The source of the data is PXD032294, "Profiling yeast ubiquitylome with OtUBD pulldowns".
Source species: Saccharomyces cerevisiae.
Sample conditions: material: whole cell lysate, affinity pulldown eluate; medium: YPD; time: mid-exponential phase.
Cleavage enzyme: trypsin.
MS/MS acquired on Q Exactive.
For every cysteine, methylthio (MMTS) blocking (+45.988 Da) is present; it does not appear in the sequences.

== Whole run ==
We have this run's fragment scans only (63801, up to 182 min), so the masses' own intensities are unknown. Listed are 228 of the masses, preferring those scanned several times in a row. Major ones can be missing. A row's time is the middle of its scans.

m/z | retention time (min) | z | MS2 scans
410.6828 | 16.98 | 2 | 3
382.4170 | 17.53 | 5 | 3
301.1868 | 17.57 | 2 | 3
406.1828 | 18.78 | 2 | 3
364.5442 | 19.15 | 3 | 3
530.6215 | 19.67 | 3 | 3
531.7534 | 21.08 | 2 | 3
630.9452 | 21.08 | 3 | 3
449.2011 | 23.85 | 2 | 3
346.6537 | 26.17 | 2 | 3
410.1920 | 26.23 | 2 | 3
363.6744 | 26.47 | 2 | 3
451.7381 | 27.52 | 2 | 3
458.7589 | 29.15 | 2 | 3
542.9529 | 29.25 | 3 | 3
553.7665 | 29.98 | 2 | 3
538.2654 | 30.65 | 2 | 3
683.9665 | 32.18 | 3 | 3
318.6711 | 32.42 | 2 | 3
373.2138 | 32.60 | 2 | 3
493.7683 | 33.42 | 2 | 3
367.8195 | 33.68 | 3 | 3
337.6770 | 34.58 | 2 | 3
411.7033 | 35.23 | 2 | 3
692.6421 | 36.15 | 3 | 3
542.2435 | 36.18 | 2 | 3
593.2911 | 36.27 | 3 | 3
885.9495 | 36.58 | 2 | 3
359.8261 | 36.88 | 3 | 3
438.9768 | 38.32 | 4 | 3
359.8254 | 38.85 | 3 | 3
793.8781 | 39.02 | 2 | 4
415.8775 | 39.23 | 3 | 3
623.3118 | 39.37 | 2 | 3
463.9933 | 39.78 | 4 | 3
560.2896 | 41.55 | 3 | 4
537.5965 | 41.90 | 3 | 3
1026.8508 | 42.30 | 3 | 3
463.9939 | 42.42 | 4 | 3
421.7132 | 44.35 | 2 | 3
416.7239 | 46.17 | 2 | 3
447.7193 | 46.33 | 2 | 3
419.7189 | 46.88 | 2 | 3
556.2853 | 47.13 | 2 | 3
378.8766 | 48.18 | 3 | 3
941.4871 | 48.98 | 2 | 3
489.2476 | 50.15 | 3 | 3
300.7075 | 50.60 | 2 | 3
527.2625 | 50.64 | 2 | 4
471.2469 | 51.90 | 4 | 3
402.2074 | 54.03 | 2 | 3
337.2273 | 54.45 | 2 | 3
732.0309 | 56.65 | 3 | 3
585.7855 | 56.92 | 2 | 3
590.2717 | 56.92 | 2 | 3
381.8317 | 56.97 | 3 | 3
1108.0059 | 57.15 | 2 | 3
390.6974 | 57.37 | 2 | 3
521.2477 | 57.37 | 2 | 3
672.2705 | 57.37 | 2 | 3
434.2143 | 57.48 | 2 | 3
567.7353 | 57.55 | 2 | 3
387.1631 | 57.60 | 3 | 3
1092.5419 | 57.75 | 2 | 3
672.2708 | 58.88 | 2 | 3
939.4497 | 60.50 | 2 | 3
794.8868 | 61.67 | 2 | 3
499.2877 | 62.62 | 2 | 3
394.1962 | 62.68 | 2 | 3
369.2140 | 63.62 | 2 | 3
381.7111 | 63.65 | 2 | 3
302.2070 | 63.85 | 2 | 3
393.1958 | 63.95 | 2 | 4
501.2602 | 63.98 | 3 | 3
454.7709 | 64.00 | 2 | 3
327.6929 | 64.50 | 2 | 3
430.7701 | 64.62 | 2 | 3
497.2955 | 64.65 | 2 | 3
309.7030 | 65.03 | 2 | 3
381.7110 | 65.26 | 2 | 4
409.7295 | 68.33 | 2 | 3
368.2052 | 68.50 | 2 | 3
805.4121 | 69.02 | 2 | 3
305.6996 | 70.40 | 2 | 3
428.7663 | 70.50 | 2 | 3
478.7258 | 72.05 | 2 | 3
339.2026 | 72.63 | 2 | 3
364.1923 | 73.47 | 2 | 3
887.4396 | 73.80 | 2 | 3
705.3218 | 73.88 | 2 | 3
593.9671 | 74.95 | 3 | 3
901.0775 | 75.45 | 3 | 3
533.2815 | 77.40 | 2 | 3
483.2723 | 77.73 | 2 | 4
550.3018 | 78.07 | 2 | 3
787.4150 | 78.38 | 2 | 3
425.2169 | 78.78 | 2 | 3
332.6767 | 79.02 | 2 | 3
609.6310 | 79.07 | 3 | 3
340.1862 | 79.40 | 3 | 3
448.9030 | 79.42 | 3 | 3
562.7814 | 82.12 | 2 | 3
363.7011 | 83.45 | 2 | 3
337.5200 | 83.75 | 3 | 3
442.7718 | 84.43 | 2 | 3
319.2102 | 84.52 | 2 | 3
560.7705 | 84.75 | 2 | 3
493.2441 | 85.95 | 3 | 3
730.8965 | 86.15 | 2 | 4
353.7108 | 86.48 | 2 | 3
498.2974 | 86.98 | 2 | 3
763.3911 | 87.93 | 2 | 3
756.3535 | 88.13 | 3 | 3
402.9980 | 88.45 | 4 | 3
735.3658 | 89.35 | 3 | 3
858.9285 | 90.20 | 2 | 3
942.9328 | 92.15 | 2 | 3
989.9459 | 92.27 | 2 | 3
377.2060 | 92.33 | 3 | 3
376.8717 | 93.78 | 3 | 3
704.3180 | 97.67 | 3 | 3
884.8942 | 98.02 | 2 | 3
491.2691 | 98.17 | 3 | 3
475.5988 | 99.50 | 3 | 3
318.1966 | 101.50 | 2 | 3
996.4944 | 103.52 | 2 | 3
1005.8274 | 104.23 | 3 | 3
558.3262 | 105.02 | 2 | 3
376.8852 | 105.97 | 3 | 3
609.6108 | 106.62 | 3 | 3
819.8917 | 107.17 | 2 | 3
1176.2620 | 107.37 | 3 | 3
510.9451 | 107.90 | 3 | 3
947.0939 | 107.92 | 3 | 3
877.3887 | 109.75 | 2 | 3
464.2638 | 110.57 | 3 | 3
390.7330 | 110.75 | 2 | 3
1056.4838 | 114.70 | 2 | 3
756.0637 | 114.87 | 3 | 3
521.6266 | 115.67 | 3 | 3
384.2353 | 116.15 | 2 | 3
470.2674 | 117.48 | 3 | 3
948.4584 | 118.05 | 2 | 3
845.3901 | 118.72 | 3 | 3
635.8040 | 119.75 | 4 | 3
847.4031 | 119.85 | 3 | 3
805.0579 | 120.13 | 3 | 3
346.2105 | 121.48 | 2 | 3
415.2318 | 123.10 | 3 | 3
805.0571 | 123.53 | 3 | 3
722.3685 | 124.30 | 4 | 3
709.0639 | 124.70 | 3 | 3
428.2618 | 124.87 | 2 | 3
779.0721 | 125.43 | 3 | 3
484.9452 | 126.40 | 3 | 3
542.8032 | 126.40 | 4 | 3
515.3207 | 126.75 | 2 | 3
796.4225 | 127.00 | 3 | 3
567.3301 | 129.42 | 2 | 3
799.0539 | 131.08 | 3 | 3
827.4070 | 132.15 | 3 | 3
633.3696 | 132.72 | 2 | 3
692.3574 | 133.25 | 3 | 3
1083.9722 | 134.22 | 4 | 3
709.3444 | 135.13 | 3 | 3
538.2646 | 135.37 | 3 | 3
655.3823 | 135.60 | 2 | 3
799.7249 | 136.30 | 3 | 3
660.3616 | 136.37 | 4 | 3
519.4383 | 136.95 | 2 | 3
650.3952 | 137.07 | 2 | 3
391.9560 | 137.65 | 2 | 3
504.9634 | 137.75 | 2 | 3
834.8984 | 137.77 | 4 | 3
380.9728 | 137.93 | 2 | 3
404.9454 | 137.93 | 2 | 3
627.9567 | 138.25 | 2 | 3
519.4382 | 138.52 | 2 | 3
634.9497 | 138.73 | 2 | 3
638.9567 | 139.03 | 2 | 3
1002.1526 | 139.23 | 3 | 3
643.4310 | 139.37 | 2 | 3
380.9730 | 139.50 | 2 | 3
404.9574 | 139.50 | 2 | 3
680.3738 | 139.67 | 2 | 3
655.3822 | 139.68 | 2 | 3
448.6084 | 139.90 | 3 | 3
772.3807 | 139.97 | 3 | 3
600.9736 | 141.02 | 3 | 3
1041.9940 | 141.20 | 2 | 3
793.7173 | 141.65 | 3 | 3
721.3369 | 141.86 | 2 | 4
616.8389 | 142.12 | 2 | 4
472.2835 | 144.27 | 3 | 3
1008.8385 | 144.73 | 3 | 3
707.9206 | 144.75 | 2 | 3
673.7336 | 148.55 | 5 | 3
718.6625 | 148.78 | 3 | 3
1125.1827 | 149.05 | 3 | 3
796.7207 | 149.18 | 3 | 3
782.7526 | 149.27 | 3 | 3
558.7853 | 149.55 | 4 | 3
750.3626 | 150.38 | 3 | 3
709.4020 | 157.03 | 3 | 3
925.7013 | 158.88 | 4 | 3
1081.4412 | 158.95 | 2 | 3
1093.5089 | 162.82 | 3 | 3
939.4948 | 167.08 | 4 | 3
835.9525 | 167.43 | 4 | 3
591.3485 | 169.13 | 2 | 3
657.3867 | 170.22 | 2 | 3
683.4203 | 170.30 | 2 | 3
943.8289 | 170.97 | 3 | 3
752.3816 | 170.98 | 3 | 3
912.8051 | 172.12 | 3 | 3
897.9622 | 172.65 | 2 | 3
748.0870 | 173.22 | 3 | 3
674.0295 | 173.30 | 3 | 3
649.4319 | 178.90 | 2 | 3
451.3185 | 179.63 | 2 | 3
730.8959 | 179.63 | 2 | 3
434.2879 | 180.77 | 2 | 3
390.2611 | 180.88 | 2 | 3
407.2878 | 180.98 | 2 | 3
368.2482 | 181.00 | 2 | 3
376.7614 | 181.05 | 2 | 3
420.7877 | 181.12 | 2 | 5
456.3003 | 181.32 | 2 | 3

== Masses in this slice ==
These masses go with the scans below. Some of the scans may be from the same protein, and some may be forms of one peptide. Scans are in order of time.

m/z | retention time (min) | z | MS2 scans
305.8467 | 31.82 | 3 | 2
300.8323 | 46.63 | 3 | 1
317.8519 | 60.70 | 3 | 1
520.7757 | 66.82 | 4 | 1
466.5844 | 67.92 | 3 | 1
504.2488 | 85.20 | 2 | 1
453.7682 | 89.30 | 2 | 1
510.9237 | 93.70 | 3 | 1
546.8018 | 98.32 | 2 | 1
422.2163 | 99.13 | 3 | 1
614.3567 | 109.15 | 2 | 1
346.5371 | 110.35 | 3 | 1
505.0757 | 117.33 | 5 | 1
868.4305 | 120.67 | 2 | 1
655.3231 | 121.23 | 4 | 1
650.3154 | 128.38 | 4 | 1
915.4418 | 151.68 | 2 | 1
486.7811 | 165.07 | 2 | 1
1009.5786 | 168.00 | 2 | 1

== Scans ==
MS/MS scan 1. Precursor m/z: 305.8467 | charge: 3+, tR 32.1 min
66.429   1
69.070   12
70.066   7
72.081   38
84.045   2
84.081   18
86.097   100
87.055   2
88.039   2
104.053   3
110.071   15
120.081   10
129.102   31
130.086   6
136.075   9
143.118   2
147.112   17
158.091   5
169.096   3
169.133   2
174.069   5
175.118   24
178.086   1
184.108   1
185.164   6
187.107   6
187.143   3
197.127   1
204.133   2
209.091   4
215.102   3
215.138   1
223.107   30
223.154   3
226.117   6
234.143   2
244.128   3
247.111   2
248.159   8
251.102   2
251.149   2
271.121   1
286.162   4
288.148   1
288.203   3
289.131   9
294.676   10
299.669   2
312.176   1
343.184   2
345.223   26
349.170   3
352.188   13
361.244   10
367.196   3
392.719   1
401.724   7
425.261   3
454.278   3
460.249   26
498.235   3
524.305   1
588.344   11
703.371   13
Candidates:
1. IVDKDGIR [0.99]
From: Proteasome subunit beta type-4 (PRE1, P22141)
Ions assigned: 72.081 -> Imm-V, 84.081 -> Imm-K-NH3, 86.097 -> Imm-L/I, 88.039 -> Imm-D, 158.091 -> y1-NH3+, 175.118 -> y1+, 185.164 -> a2+, 187.107 -> internal-VD-CO, 215.102 -> internal-VD, 244.128 -> internal-DK, 288.203 -> y2+, 294.676 -> y5++, 343.184 -> y6-H2O++, 345.223 -> y3+, 352.188 -> y6++, 392.719 -> y7-H2O++, 401.724 -> y7++, 460.249 -> y4+, 588.344 -> y5+, 703.371 -> y6+

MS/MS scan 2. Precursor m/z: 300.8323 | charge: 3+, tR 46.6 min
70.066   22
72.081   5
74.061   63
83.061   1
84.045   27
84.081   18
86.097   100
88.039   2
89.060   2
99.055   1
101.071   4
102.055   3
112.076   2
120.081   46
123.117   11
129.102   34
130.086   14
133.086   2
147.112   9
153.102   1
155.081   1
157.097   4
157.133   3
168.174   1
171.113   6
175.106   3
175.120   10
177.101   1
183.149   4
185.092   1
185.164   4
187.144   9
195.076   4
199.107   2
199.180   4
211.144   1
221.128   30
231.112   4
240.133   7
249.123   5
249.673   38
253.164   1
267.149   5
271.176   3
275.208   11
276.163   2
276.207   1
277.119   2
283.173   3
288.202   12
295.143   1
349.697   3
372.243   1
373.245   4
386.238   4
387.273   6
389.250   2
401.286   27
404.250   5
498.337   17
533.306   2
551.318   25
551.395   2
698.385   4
Candidates:
1. TTFFEKK [0.99]
From: Ribonucleoside-diphosphate reductase small chain 2 (RNR4, P49723)
Ions assigned: 74.061 -> y1++, 84.045 -> Imm-E-H2O, 84.081 -> Imm-K-NH3, 102.055 -> Imm-E, 120.081 -> Imm-F, 129.102 -> y1-H2O+, 130.086 -> y1-NH3+, 147.112 -> y1+, 175.106 -> a2+, 185.092 -> b2-H2O+, 267.149 -> y6+++, 275.208 -> y2+, 276.163 -> y4++, 349.697 -> y5++, 386.238 -> y3-H2O+, 404.250 -> y3+, 533.306 -> y4-H2O+, 551.318 -> y4+, 698.385 -> y5+

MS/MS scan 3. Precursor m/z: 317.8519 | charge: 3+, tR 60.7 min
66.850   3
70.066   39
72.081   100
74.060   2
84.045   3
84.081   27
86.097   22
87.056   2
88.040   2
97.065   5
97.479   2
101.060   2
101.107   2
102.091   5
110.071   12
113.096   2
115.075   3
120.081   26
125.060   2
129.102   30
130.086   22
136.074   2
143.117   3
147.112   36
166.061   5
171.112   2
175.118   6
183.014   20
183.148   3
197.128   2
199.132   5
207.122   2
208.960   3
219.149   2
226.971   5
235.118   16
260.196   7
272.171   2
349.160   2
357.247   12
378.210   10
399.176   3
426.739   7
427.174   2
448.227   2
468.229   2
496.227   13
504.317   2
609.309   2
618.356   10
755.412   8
Candidates:
1. VPHNFPLK [0.99]
From: GPI mannosyltransferase 2 subunit PGA1 (PGA1, P53896)
Ions assigned: 70.066 -> Imm-P, 72.081 -> Imm-V, 74.060 -> y1++, 84.081 -> Imm-K-NH3, 86.097 -> Imm-L/I, 87.056 -> Imm-N, 101.107 -> Imm-K, 110.071 -> Imm-H, 120.081 -> Imm-F, 129.102 -> y1-H2O+, 130.086 -> y1-NH3+, 147.112 -> y1+, 197.128 -> b2+, 207.122 -> internal-PH-CO, 235.118 -> internal-PH, 260.196 -> y2+, 349.160 -> internal-PHN, 357.247 -> y3+, 378.210 -> y6++, 399.176 -> internal-HNF, 426.739 -> y7++, 448.227 -> b4+, 496.227 -> internal-PHNF, 504.317 -> y4+, 618.356 -> y5+, 755.412 -> y6+

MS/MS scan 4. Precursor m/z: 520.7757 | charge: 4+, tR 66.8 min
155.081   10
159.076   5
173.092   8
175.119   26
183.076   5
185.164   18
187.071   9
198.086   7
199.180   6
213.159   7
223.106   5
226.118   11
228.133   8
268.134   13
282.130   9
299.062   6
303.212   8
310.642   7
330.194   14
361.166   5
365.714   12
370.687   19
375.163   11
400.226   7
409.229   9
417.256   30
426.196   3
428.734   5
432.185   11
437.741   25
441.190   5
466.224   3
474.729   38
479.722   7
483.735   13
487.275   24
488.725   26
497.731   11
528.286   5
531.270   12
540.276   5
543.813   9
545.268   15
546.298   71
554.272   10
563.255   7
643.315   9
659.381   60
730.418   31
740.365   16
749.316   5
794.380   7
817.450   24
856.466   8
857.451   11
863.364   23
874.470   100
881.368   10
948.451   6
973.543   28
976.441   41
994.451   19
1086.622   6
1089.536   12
Candidates:
1. EAKDHGEGGIIVGSALENKR [0.99]
From: Orotate phosphoribosyltransferase 1 (URA5, P13298)
Ions assigned: 159.076 -> internal-SA, 173.092 -> a2+, 175.119 -> y1+, 183.076 -> b2-H2O+, 185.164 -> internal-IV-CO, 187.071 -> internal-GE, 213.159 -> internal-IV, 228.133 -> internal-GGI, 282.130 -> b5-H2O++, 303.212 -> y2+, 310.642 -> b6-H2O++, 330.194 -> y5++, 365.714 -> y6++, 375.163 -> b7-H2O++, 400.226 -> y3-NH3+, 409.229 -> y7++, 417.256 -> y3+, 426.196 -> b4-H2O+, 428.734 -> y8-H2O++, 432.185 -> b9-H2O++, 437.741 -> y8++, 441.190 -> b9++, 487.275 -> y9++, 488.725 -> b10-H2O++, 497.731 -> b10++, 528.286 -> y4-H2O+, 543.813 -> y10++, 545.268 -> b11-H2O++, 546.298 -> y4+, 554.272 -> b11++, 563.255 -> b5-H2O+, 659.381 -> y5+, 730.418 -> y6+, 749.316 -> b7-H2O+, 817.450 -> y7+, 856.466 -> y8-H2O+, 857.451 -> y8-NH3+, 863.364 -> b9-H2O+, 874.470 -> y8+, 881.368 -> b9+, 973.543 -> y9+, 976.441 -> b10-H2O+, 994.451 -> b10+, 1086.622 -> y10+, 1089.536 -> b11-H2O+

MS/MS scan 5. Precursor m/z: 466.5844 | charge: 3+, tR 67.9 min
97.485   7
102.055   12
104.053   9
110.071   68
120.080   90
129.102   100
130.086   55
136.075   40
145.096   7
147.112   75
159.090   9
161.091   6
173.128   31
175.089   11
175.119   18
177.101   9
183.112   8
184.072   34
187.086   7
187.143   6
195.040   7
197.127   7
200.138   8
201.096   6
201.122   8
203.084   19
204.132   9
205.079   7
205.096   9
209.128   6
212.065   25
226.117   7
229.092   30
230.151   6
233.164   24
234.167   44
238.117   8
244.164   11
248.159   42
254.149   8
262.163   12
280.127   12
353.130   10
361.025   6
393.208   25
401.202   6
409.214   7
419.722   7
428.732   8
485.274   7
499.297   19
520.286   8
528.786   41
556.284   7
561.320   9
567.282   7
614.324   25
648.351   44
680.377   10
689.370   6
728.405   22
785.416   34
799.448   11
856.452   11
Candidates:
1. NNISLAHSALETK [0.99]
From: Conserved oligomeric Golgi complex subunit 4 (COG4, Q06096)
Ions assigned: 102.055 -> Imm-E, 110.071 -> Imm-H, 129.102 -> y1-H2O+, 130.086 -> y1-NH3+, 147.112 -> y1+, 173.128 -> internal-IS-CO, 183.112 -> internal-IS-H2O, 201.096 -> a2+, 201.122 -> internal-IS, 212.065 -> b2-NH3+, 229.092 -> b2+, 230.151 -> y2-H2O+, 248.159 -> y2+, 393.208 -> y7++, 401.202 -> internal-SALE, 419.722 -> y8-H2O++, 428.732 -> y8++, 485.274 -> y9++, 528.786 -> y10++, 561.320 -> y5+, 567.282 -> b11-NH3++, 648.351 -> y6+, 785.416 -> y7+, 856.452 -> y8+

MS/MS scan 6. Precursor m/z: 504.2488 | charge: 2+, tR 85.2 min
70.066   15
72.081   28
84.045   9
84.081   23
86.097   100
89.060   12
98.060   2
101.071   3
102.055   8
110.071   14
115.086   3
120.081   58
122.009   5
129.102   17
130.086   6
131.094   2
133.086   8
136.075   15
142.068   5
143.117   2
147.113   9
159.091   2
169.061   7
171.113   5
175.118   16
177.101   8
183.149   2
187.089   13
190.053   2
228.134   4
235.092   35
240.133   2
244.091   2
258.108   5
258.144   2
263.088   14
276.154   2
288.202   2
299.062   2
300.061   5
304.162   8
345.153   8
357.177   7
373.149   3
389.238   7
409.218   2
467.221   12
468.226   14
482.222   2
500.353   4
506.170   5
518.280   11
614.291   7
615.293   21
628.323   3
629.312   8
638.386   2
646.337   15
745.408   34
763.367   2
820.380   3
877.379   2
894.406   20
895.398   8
Candidates:
1. LCVQELEK [0.99]
From: Proteasome subunit beta type-4 (PRE1, P22141)
Ions assigned: 72.081 -> Imm-V, 84.045 -> Imm-E-H2O, 84.081 -> Imm-K-NH3, 86.097 -> Imm-L/I, 101.071 -> Imm-Q, 102.055 -> Imm-E, 129.102 -> y1-H2O+, 130.086 -> y1-NH3+, 147.113 -> y1+, 228.134 -> internal-VQ, 235.092 -> a2+, 258.108 -> internal-QE, 258.144 -> y2-H2O+, 263.088 -> b2+, 276.154 -> y2+, 357.177 -> internal-VQE, 389.238 -> y3+, 506.170 -> internal-CVQE, 518.280 -> y4+, 628.323 -> y5-H2O+, 629.312 -> y5-NH3+, 646.337 -> y5+, 745.408 -> y6+, 877.379 -> y7-NH3+, 894.406 -> y7+

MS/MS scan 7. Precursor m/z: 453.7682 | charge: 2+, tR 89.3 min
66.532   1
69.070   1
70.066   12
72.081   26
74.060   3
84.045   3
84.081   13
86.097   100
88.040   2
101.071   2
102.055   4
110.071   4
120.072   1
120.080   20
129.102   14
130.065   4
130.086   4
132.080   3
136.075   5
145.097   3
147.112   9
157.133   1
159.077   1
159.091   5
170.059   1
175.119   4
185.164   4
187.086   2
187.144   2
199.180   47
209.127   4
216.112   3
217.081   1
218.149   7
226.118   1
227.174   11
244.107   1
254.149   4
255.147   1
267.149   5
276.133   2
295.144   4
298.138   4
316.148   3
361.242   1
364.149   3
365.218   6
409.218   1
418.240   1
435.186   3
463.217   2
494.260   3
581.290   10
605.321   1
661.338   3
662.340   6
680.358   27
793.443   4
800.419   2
Candidates:
1. LIVSEFAK [0.99]
From: Conserved oligomeric Golgi complex subunit 4 (COG4, Q06096)
Ions assigned: 72.081 -> Imm-V, 84.045 -> Imm-E-H2O, 84.081 -> Imm-K-NH3, 86.097 -> Imm-L/I, 102.055 -> Imm-E, 120.080 -> Imm-F, 129.102 -> y1-H2O+, 130.086 -> y1-NH3+, 147.112 -> y1+, 199.180 -> a2+, 217.081 -> internal-SE, 218.149 -> y2+, 227.174 -> b2+, 298.138 -> internal-VSE-H2O, 316.148 -> internal-VSE, 364.149 -> internal-SEF, 365.218 -> y3+, 435.186 -> internal-SEFA, 463.217 -> internal-VSEF, 494.260 -> y4+, 581.290 -> y5+, 680.358 -> y6+, 793.443 -> y7+

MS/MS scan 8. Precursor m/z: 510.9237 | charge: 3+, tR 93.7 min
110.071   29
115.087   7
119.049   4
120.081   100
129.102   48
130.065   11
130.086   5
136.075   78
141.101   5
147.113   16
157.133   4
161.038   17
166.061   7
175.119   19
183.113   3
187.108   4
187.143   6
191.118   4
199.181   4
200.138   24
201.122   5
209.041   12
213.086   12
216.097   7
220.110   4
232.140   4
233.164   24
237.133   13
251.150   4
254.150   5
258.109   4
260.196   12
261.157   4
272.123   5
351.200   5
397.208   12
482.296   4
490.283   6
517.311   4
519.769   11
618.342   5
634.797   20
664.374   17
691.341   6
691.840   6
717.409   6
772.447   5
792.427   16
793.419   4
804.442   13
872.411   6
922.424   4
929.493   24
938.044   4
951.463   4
Candidates: not identified

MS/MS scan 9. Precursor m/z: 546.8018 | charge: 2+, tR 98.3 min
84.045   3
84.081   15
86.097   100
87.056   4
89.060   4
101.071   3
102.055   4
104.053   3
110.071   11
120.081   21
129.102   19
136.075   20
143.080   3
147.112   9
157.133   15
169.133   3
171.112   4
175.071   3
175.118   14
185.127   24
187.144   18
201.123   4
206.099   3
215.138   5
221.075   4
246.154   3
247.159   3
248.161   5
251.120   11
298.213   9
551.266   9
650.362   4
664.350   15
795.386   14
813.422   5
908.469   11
Candidates:
1. LALMLTSDTK [0.99]
From: General transcription and DNA repair factor IIH subunit TFB2 (TFB2, Q02939)
Ions assigned: 84.081 -> Imm-K-NH3, 86.097 -> Imm-L/I, 104.053 -> Imm-M, 129.102 -> y1-H2O+, 147.112 -> y1+, 157.133 -> a2+, 185.127 -> b2+, 187.144 -> internal-LT-CO, 215.138 -> internal-LT, 248.161 -> y2+, 298.213 -> b3+, 551.266 -> y5+, 664.350 -> y6+, 795.386 -> y7+, 908.469 -> y8+

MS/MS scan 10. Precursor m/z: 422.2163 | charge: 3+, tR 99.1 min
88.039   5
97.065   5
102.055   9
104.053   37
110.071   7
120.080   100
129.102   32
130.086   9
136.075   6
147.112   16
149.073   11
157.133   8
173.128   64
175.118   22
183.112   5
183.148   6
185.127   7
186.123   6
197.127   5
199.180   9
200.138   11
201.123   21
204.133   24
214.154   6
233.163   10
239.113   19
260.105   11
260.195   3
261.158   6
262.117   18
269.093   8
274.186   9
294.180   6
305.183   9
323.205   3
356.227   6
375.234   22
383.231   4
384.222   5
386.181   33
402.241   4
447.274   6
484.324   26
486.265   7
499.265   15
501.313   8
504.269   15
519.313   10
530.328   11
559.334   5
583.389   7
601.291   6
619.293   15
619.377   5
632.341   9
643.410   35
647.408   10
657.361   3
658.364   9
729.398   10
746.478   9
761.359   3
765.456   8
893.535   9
Candidates:
1. THFLFDETVR [0.65]
2. THFIFDETVR [0.35]
The sequence fits with Ile and with Leu.
From: m7GpppX diphosphatase (DCS1, Q06151) (or a close relative)
Ions assigned (best match): 88.039 -> Imm-D, 102.055 -> Imm-E, 110.071 -> Imm-H, 120.080 -> Imm-F, 175.118 -> y1+, 239.113 -> b2+, 274.186 -> y2+, 375.234 -> y3+, 386.181 -> b3+, 486.265 -> y4-H2O+, 499.265 -> b4+, 601.291 -> y5-H2O+, 761.359 -> b6+
Probable second peptide in the scan: MQIFVKTLTGK (3+, m/z 422.58): 147.112 -> y1+, 204.133 -> y2+, 260.105 -> b2+, 305.183 -> y3+, 519.313 -> y5+, 647.408 -> y6+, 746.478 -> y7+, 893.535 -> y8+

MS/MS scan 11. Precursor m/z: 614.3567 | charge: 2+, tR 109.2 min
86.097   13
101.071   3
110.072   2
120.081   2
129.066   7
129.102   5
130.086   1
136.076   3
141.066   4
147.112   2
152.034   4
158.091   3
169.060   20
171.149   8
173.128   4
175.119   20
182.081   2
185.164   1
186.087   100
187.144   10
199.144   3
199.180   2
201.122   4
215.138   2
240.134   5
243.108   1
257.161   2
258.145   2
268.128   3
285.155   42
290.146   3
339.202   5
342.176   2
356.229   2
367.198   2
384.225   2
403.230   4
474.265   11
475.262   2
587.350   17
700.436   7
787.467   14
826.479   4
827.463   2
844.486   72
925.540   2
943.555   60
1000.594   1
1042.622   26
Candidates:
1. GQVVGSIIALDR [0.99]
From: Orotate phosphoribosyltransferase 1 (URA5, P13298)
Ions assigned: 86.097 -> Imm-L/I, 101.071 -> Imm-Q, 158.091 -> a2+, 169.060 -> b2-NH3+, 171.149 -> internal-VV-CO, 173.128 -> internal-SI-CO, 175.119 -> y1+, 186.087 -> b2+, 199.144 -> internal-VV, 201.122 -> internal-SI, 240.134 -> internal-GSI-H2O, 257.161 -> a3+, 258.145 -> internal-GSI, 268.128 -> b3-NH3+, 285.155 -> b3+, 290.146 -> y2+, 356.229 -> a4+, 367.198 -> b4-NH3+, 384.225 -> b4+, 403.230 -> y3+, 474.265 -> y4+, 587.350 -> y5+, 700.436 -> y6+, 787.467 -> y7+, 826.479 -> y8-H2O+, 827.463 -> y8-NH3+, 844.486 -> y8+, 925.540 -> y9-H2O+, 943.555 -> y9+, 1042.622 -> y10+

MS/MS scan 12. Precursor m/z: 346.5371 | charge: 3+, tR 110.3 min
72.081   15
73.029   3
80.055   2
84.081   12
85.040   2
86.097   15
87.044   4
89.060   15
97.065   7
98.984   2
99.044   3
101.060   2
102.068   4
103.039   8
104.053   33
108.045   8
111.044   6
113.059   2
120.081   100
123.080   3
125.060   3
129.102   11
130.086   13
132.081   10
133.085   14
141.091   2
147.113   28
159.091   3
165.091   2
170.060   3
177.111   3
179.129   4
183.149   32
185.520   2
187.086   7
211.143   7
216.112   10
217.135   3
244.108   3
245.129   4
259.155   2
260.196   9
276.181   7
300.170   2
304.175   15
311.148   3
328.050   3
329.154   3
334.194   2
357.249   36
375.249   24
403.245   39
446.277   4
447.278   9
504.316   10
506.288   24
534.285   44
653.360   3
Candidates:
1. RFVMFPIK [0.99]
From: Ribonucleoside-diphosphate reductase small chain 2 (RNR4, P49723)
Ions assigned: 72.081 -> Imm-V, 84.081 -> Imm-K-NH3, 86.097 -> Imm-L/I, 104.053 -> Imm-M, 120.081 -> Imm-F, 129.102 -> y1-H2O+, 130.086 -> y1-NH3+, 147.113 -> y1+, 179.129 -> y3++, 183.149 -> internal-PI-CO, 211.143 -> internal-PI, 217.135 -> internal-FP-CO, 245.129 -> internal-FP, 260.196 -> y2+, 276.181 -> a2+, 304.175 -> b2+, 357.249 -> y3+, 375.249 -> a3+, 403.245 -> b3+, 504.316 -> y4+, 506.288 -> a4+, 534.285 -> b4+

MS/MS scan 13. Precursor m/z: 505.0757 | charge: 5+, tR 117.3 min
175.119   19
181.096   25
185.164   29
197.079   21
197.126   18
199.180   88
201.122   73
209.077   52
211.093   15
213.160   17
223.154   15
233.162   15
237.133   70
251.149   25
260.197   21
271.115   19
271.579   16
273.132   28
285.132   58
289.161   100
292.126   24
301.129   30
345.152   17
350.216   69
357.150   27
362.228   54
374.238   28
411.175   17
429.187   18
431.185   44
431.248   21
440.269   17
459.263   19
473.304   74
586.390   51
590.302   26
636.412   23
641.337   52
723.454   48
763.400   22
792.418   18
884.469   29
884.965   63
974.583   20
Candidates:
1. ILVHYQPSYYHFHIHIVNIK [0.90]
From: m7GpppX diphosphatase (DCS1, Q06151)
Ions assigned: 199.180 -> a2+, 260.197 -> y2+, 350.216 -> internal-LVH, 362.228 -> y6++, 374.238 -> y3+, 429.187 -> internal-HYQ, 473.304 -> y4+, 586.390 -> y5+, 723.454 -> y6+, 792.418 -> y12++, 884.469 -> y14++

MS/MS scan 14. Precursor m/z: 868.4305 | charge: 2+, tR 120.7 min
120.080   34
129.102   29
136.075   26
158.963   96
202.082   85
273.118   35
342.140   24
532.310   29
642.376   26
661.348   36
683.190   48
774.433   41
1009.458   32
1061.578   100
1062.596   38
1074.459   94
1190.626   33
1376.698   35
Candidates:
1. SNASWESSIIEGQLSK [0.99]
From: Conserved oligomeric Golgi complex subunit 4 (COG4, Q06096)
Ions assigned: 129.102 -> y1-H2O+, 202.082 -> b2+, 273.118 -> b3+, 342.140 -> b4-H2O+, 532.310 -> y5+, 661.348 -> y6+, 774.433 -> y7+, 1061.578 -> y10+, 1190.626 -> y11+, 1376.698 -> y12+

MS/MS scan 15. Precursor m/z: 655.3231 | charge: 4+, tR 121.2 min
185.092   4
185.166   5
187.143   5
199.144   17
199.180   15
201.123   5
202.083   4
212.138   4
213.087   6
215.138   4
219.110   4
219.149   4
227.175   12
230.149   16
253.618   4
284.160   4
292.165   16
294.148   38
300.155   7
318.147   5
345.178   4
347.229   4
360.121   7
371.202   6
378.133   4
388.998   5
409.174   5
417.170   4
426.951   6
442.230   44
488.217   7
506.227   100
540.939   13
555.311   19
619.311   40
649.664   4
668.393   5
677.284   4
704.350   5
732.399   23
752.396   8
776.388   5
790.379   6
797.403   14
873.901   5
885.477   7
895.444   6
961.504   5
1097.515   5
Candidates:
1. VVYKDFSEENKDDGFLILPDM[+15.9949]K [0.90]
From: m7GpppX diphosphatase (DCS1, Q06151)
Ions assigned: 185.092 -> internal-PD-CO, 199.144 -> b2+, 199.180 -> internal-LI-CO, 213.087 -> internal-PD, 227.175 -> internal-LI, 230.149 -> y2-CH4SO+, 253.618 -> y4++, 292.165 -> internal-YK, 294.148 -> y2+, 345.178 -> y3-CH4SO+, 360.121 -> internal-PDM[+15.9949], 409.174 -> y3+, 442.230 -> y4-CH4SO+, 488.217 -> y4-H2O+, 506.227 -> y4+, 555.311 -> y5-CH4SO+, 619.311 -> y5+, 668.393 -> y6-CH4SO+, 732.399 -> y6+, 752.396 -> b6+, 1097.515 -> b9+

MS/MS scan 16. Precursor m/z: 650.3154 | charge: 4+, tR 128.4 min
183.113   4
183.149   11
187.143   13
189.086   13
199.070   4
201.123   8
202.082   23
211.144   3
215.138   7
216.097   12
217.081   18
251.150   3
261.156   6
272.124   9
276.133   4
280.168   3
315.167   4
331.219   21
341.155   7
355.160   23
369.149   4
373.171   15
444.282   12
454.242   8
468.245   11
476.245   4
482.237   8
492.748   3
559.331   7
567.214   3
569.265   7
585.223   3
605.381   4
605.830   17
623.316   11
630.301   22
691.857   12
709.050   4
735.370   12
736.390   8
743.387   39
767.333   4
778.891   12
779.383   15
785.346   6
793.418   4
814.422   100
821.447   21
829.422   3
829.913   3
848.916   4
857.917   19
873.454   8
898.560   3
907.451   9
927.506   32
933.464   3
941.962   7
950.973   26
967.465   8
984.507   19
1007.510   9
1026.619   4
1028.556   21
Candidates:
1. TDGSSHLSVGTSSGDLIFYDLDRR [0.99]
From: U3 small nucleolar RNA-associated protein 21 (UTP21, Q06078)
Ions assigned: 189.086 -> a2+, 199.070 -> b2-H2O+, 217.081 -> b2+, 280.168 -> y4++, 331.219 -> y2+, 369.149 -> internal-GSSH, 373.171 -> internal-SGDL, 492.748 -> y7++, 559.331 -> y4+, 567.214 -> b6-H2O+, 585.223 -> b6+, 605.830 -> y9++, 691.857 -> y11++, 735.370 -> y12++, 767.333 -> b8-H2O+, 778.891 -> y13++, 785.346 -> b8+, 829.422 -> y14++, 848.916 -> y15-H2O++, 857.917 -> y15++, 907.451 -> y16++, 941.962 -> y17-H2O++, 950.973 -> y17++, 967.465 -> y7-NH3+, 1007.510 -> y18++

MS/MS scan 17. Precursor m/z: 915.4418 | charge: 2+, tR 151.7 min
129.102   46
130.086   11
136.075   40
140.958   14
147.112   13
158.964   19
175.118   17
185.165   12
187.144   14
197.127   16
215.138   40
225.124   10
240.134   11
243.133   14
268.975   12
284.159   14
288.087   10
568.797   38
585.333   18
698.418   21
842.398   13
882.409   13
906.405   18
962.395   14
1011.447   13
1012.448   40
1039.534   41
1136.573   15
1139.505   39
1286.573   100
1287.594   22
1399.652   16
Candidates:
1. ELTSLFQEQFMEATR [0.99]
From: Conserved oligomeric Golgi complex subunit 4 (COG4, Q06096)
Ions assigned: 175.118 -> y1+, 215.138 -> a2+, 225.124 -> b2-H2O+, 243.133 -> b2+, 842.398 -> y14-NH3++, 882.409 -> y7+, 1011.447 -> y8+, 1139.505 -> y9+, 1286.573 -> y10+, 1399.652 -> y11+

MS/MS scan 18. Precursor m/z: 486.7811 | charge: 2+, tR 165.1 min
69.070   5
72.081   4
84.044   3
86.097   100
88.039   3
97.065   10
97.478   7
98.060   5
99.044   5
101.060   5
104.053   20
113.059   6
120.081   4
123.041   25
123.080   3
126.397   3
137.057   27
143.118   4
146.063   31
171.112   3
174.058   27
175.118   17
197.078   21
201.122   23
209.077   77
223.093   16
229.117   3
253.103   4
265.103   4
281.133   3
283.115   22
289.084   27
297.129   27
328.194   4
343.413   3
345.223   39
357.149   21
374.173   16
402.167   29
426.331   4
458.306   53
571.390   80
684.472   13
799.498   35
Candidates:
1. [+42.0106]-MDIILGIR [0.99]
From: Proteasome subunit beta type-4 (PRE1, P22141)
Ions assigned: 86.097 -> Imm-L/I, 88.039 -> Imm-D, 104.053 -> Imm-M, 143.118 -> internal-LG-CO, 146.063 -> a1+, 171.112 -> internal-LG, 174.058 -> b1+, 175.118 -> y1+, 201.122 -> internal-DI-CO, 229.117 -> internal-DI, 289.084 -> b2+, 328.194 -> y3-NH3+, 345.223 -> y3+, 374.173 -> a3+, 402.167 -> b3+, 458.306 -> y4+, 571.390 -> y5+, 684.472 -> y6+, 799.498 -> y7+

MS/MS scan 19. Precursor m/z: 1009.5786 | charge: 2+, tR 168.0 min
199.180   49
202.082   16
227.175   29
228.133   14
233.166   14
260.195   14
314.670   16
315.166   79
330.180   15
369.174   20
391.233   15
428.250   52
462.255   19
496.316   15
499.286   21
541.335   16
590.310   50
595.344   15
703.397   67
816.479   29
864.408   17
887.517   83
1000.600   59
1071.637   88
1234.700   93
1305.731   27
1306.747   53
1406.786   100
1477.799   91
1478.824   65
Candidates:
1. LLSNLATAYAIAIIQSDLK [0.99]
From: Orotate phosphoribosyltransferase 1 (URA5, P13298)
Ions assigned: 199.180 -> a2+, 202.082 -> internal-SN, 227.175 -> b2+, 228.133 -> internal-NL, 260.195 -> y2+, 315.166 -> internal-LSN, 428.250 -> b4+, 462.255 -> y4+, 541.335 -> b5+, 590.310 -> y5+, 595.344 -> b6-NH3+, 703.397 -> y6+, 816.479 -> y7+, 887.517 -> y8+, 1000.600 -> y9+, 1071.637 -> y10+, 1234.700 -> y11+, 1305.731 -> y12+, 1406.786 -> y13+

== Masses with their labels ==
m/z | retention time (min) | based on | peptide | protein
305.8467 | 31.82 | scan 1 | IVDKDGIR | PRE1
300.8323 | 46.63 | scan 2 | TTFFEKK | RNR4
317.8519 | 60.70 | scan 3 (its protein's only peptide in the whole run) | VPHNFPLK | PGA1 (rests on one peptide)
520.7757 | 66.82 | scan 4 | EAKDHGEGGIIVGSALENKR | URA5
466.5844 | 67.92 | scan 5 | NNISLAHSALETK | COG4
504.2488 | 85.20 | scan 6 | LCVQELEK | PRE1
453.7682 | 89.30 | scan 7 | LIVSEFAK | COG4
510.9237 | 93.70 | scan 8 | no label | -
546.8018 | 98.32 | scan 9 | LALMLTSDTK | TFB2
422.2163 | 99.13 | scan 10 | THFLFDETVR (I or L uncertain) | DCS1 (or a close relative)
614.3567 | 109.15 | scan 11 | GQVVGSIIALDR | URA5
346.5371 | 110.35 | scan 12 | RFVMFPIK | RNR4
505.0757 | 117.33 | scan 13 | ILVHYQPSYYHFHIHIVNIK | DCS1
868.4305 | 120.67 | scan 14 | SNASWESSIIEGQLSK | COG4
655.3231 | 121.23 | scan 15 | VVYKDFSEENKDDGFLILPDM[+15.9949]K | DCS1
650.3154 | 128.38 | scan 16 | TDGSSHLSVGTSSGDLIFYDLDRR | UTP21
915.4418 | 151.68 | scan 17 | ELTSLFQEQFMEATR | COG4
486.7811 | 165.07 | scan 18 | [+42.0106]-MDIILGIR | PRE1
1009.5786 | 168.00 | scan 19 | LLSNLATAYAIAIIQSDLK | URA5

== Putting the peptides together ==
- Scans 1, 6 and 18: 3 peptides of Proteasome subunit beta type-4 (PRE1, P22141). These scans cover residues 1-8, 163-170 and 183-190 of its 198 residues.
- Scans 2 and 12: 2 peptides of Ribonucleoside-diphosphate reductase small chain 2 (RNR4, P49723). These scans cover residues 34-41 and 313-319 of its 345 residues.
- Scans 4, 11 and 19: 3 peptides of Orotate phosphoribosyltransferase 1 (URA5, P13298). These scans cover residues 49-67, 108-127 and 153-164 of its 226 residues.
- Scans 5, 7, 14 and 17: 4 peptides of Conserved oligomeric Golgi complex subunit 4 (COG4, Q06096). These scans cover residues 6-21, 135-147, 167-174 and 196-210 of its 861 residues.
- Scans 10, 13 and 15: 3 peptides of m7GpppX diphosphatase (DCS1, Q06151). These scans cover residues 48-57, 175-196 and 256-275 of its 350 residues. 1 of the peptides could also come from a close relative.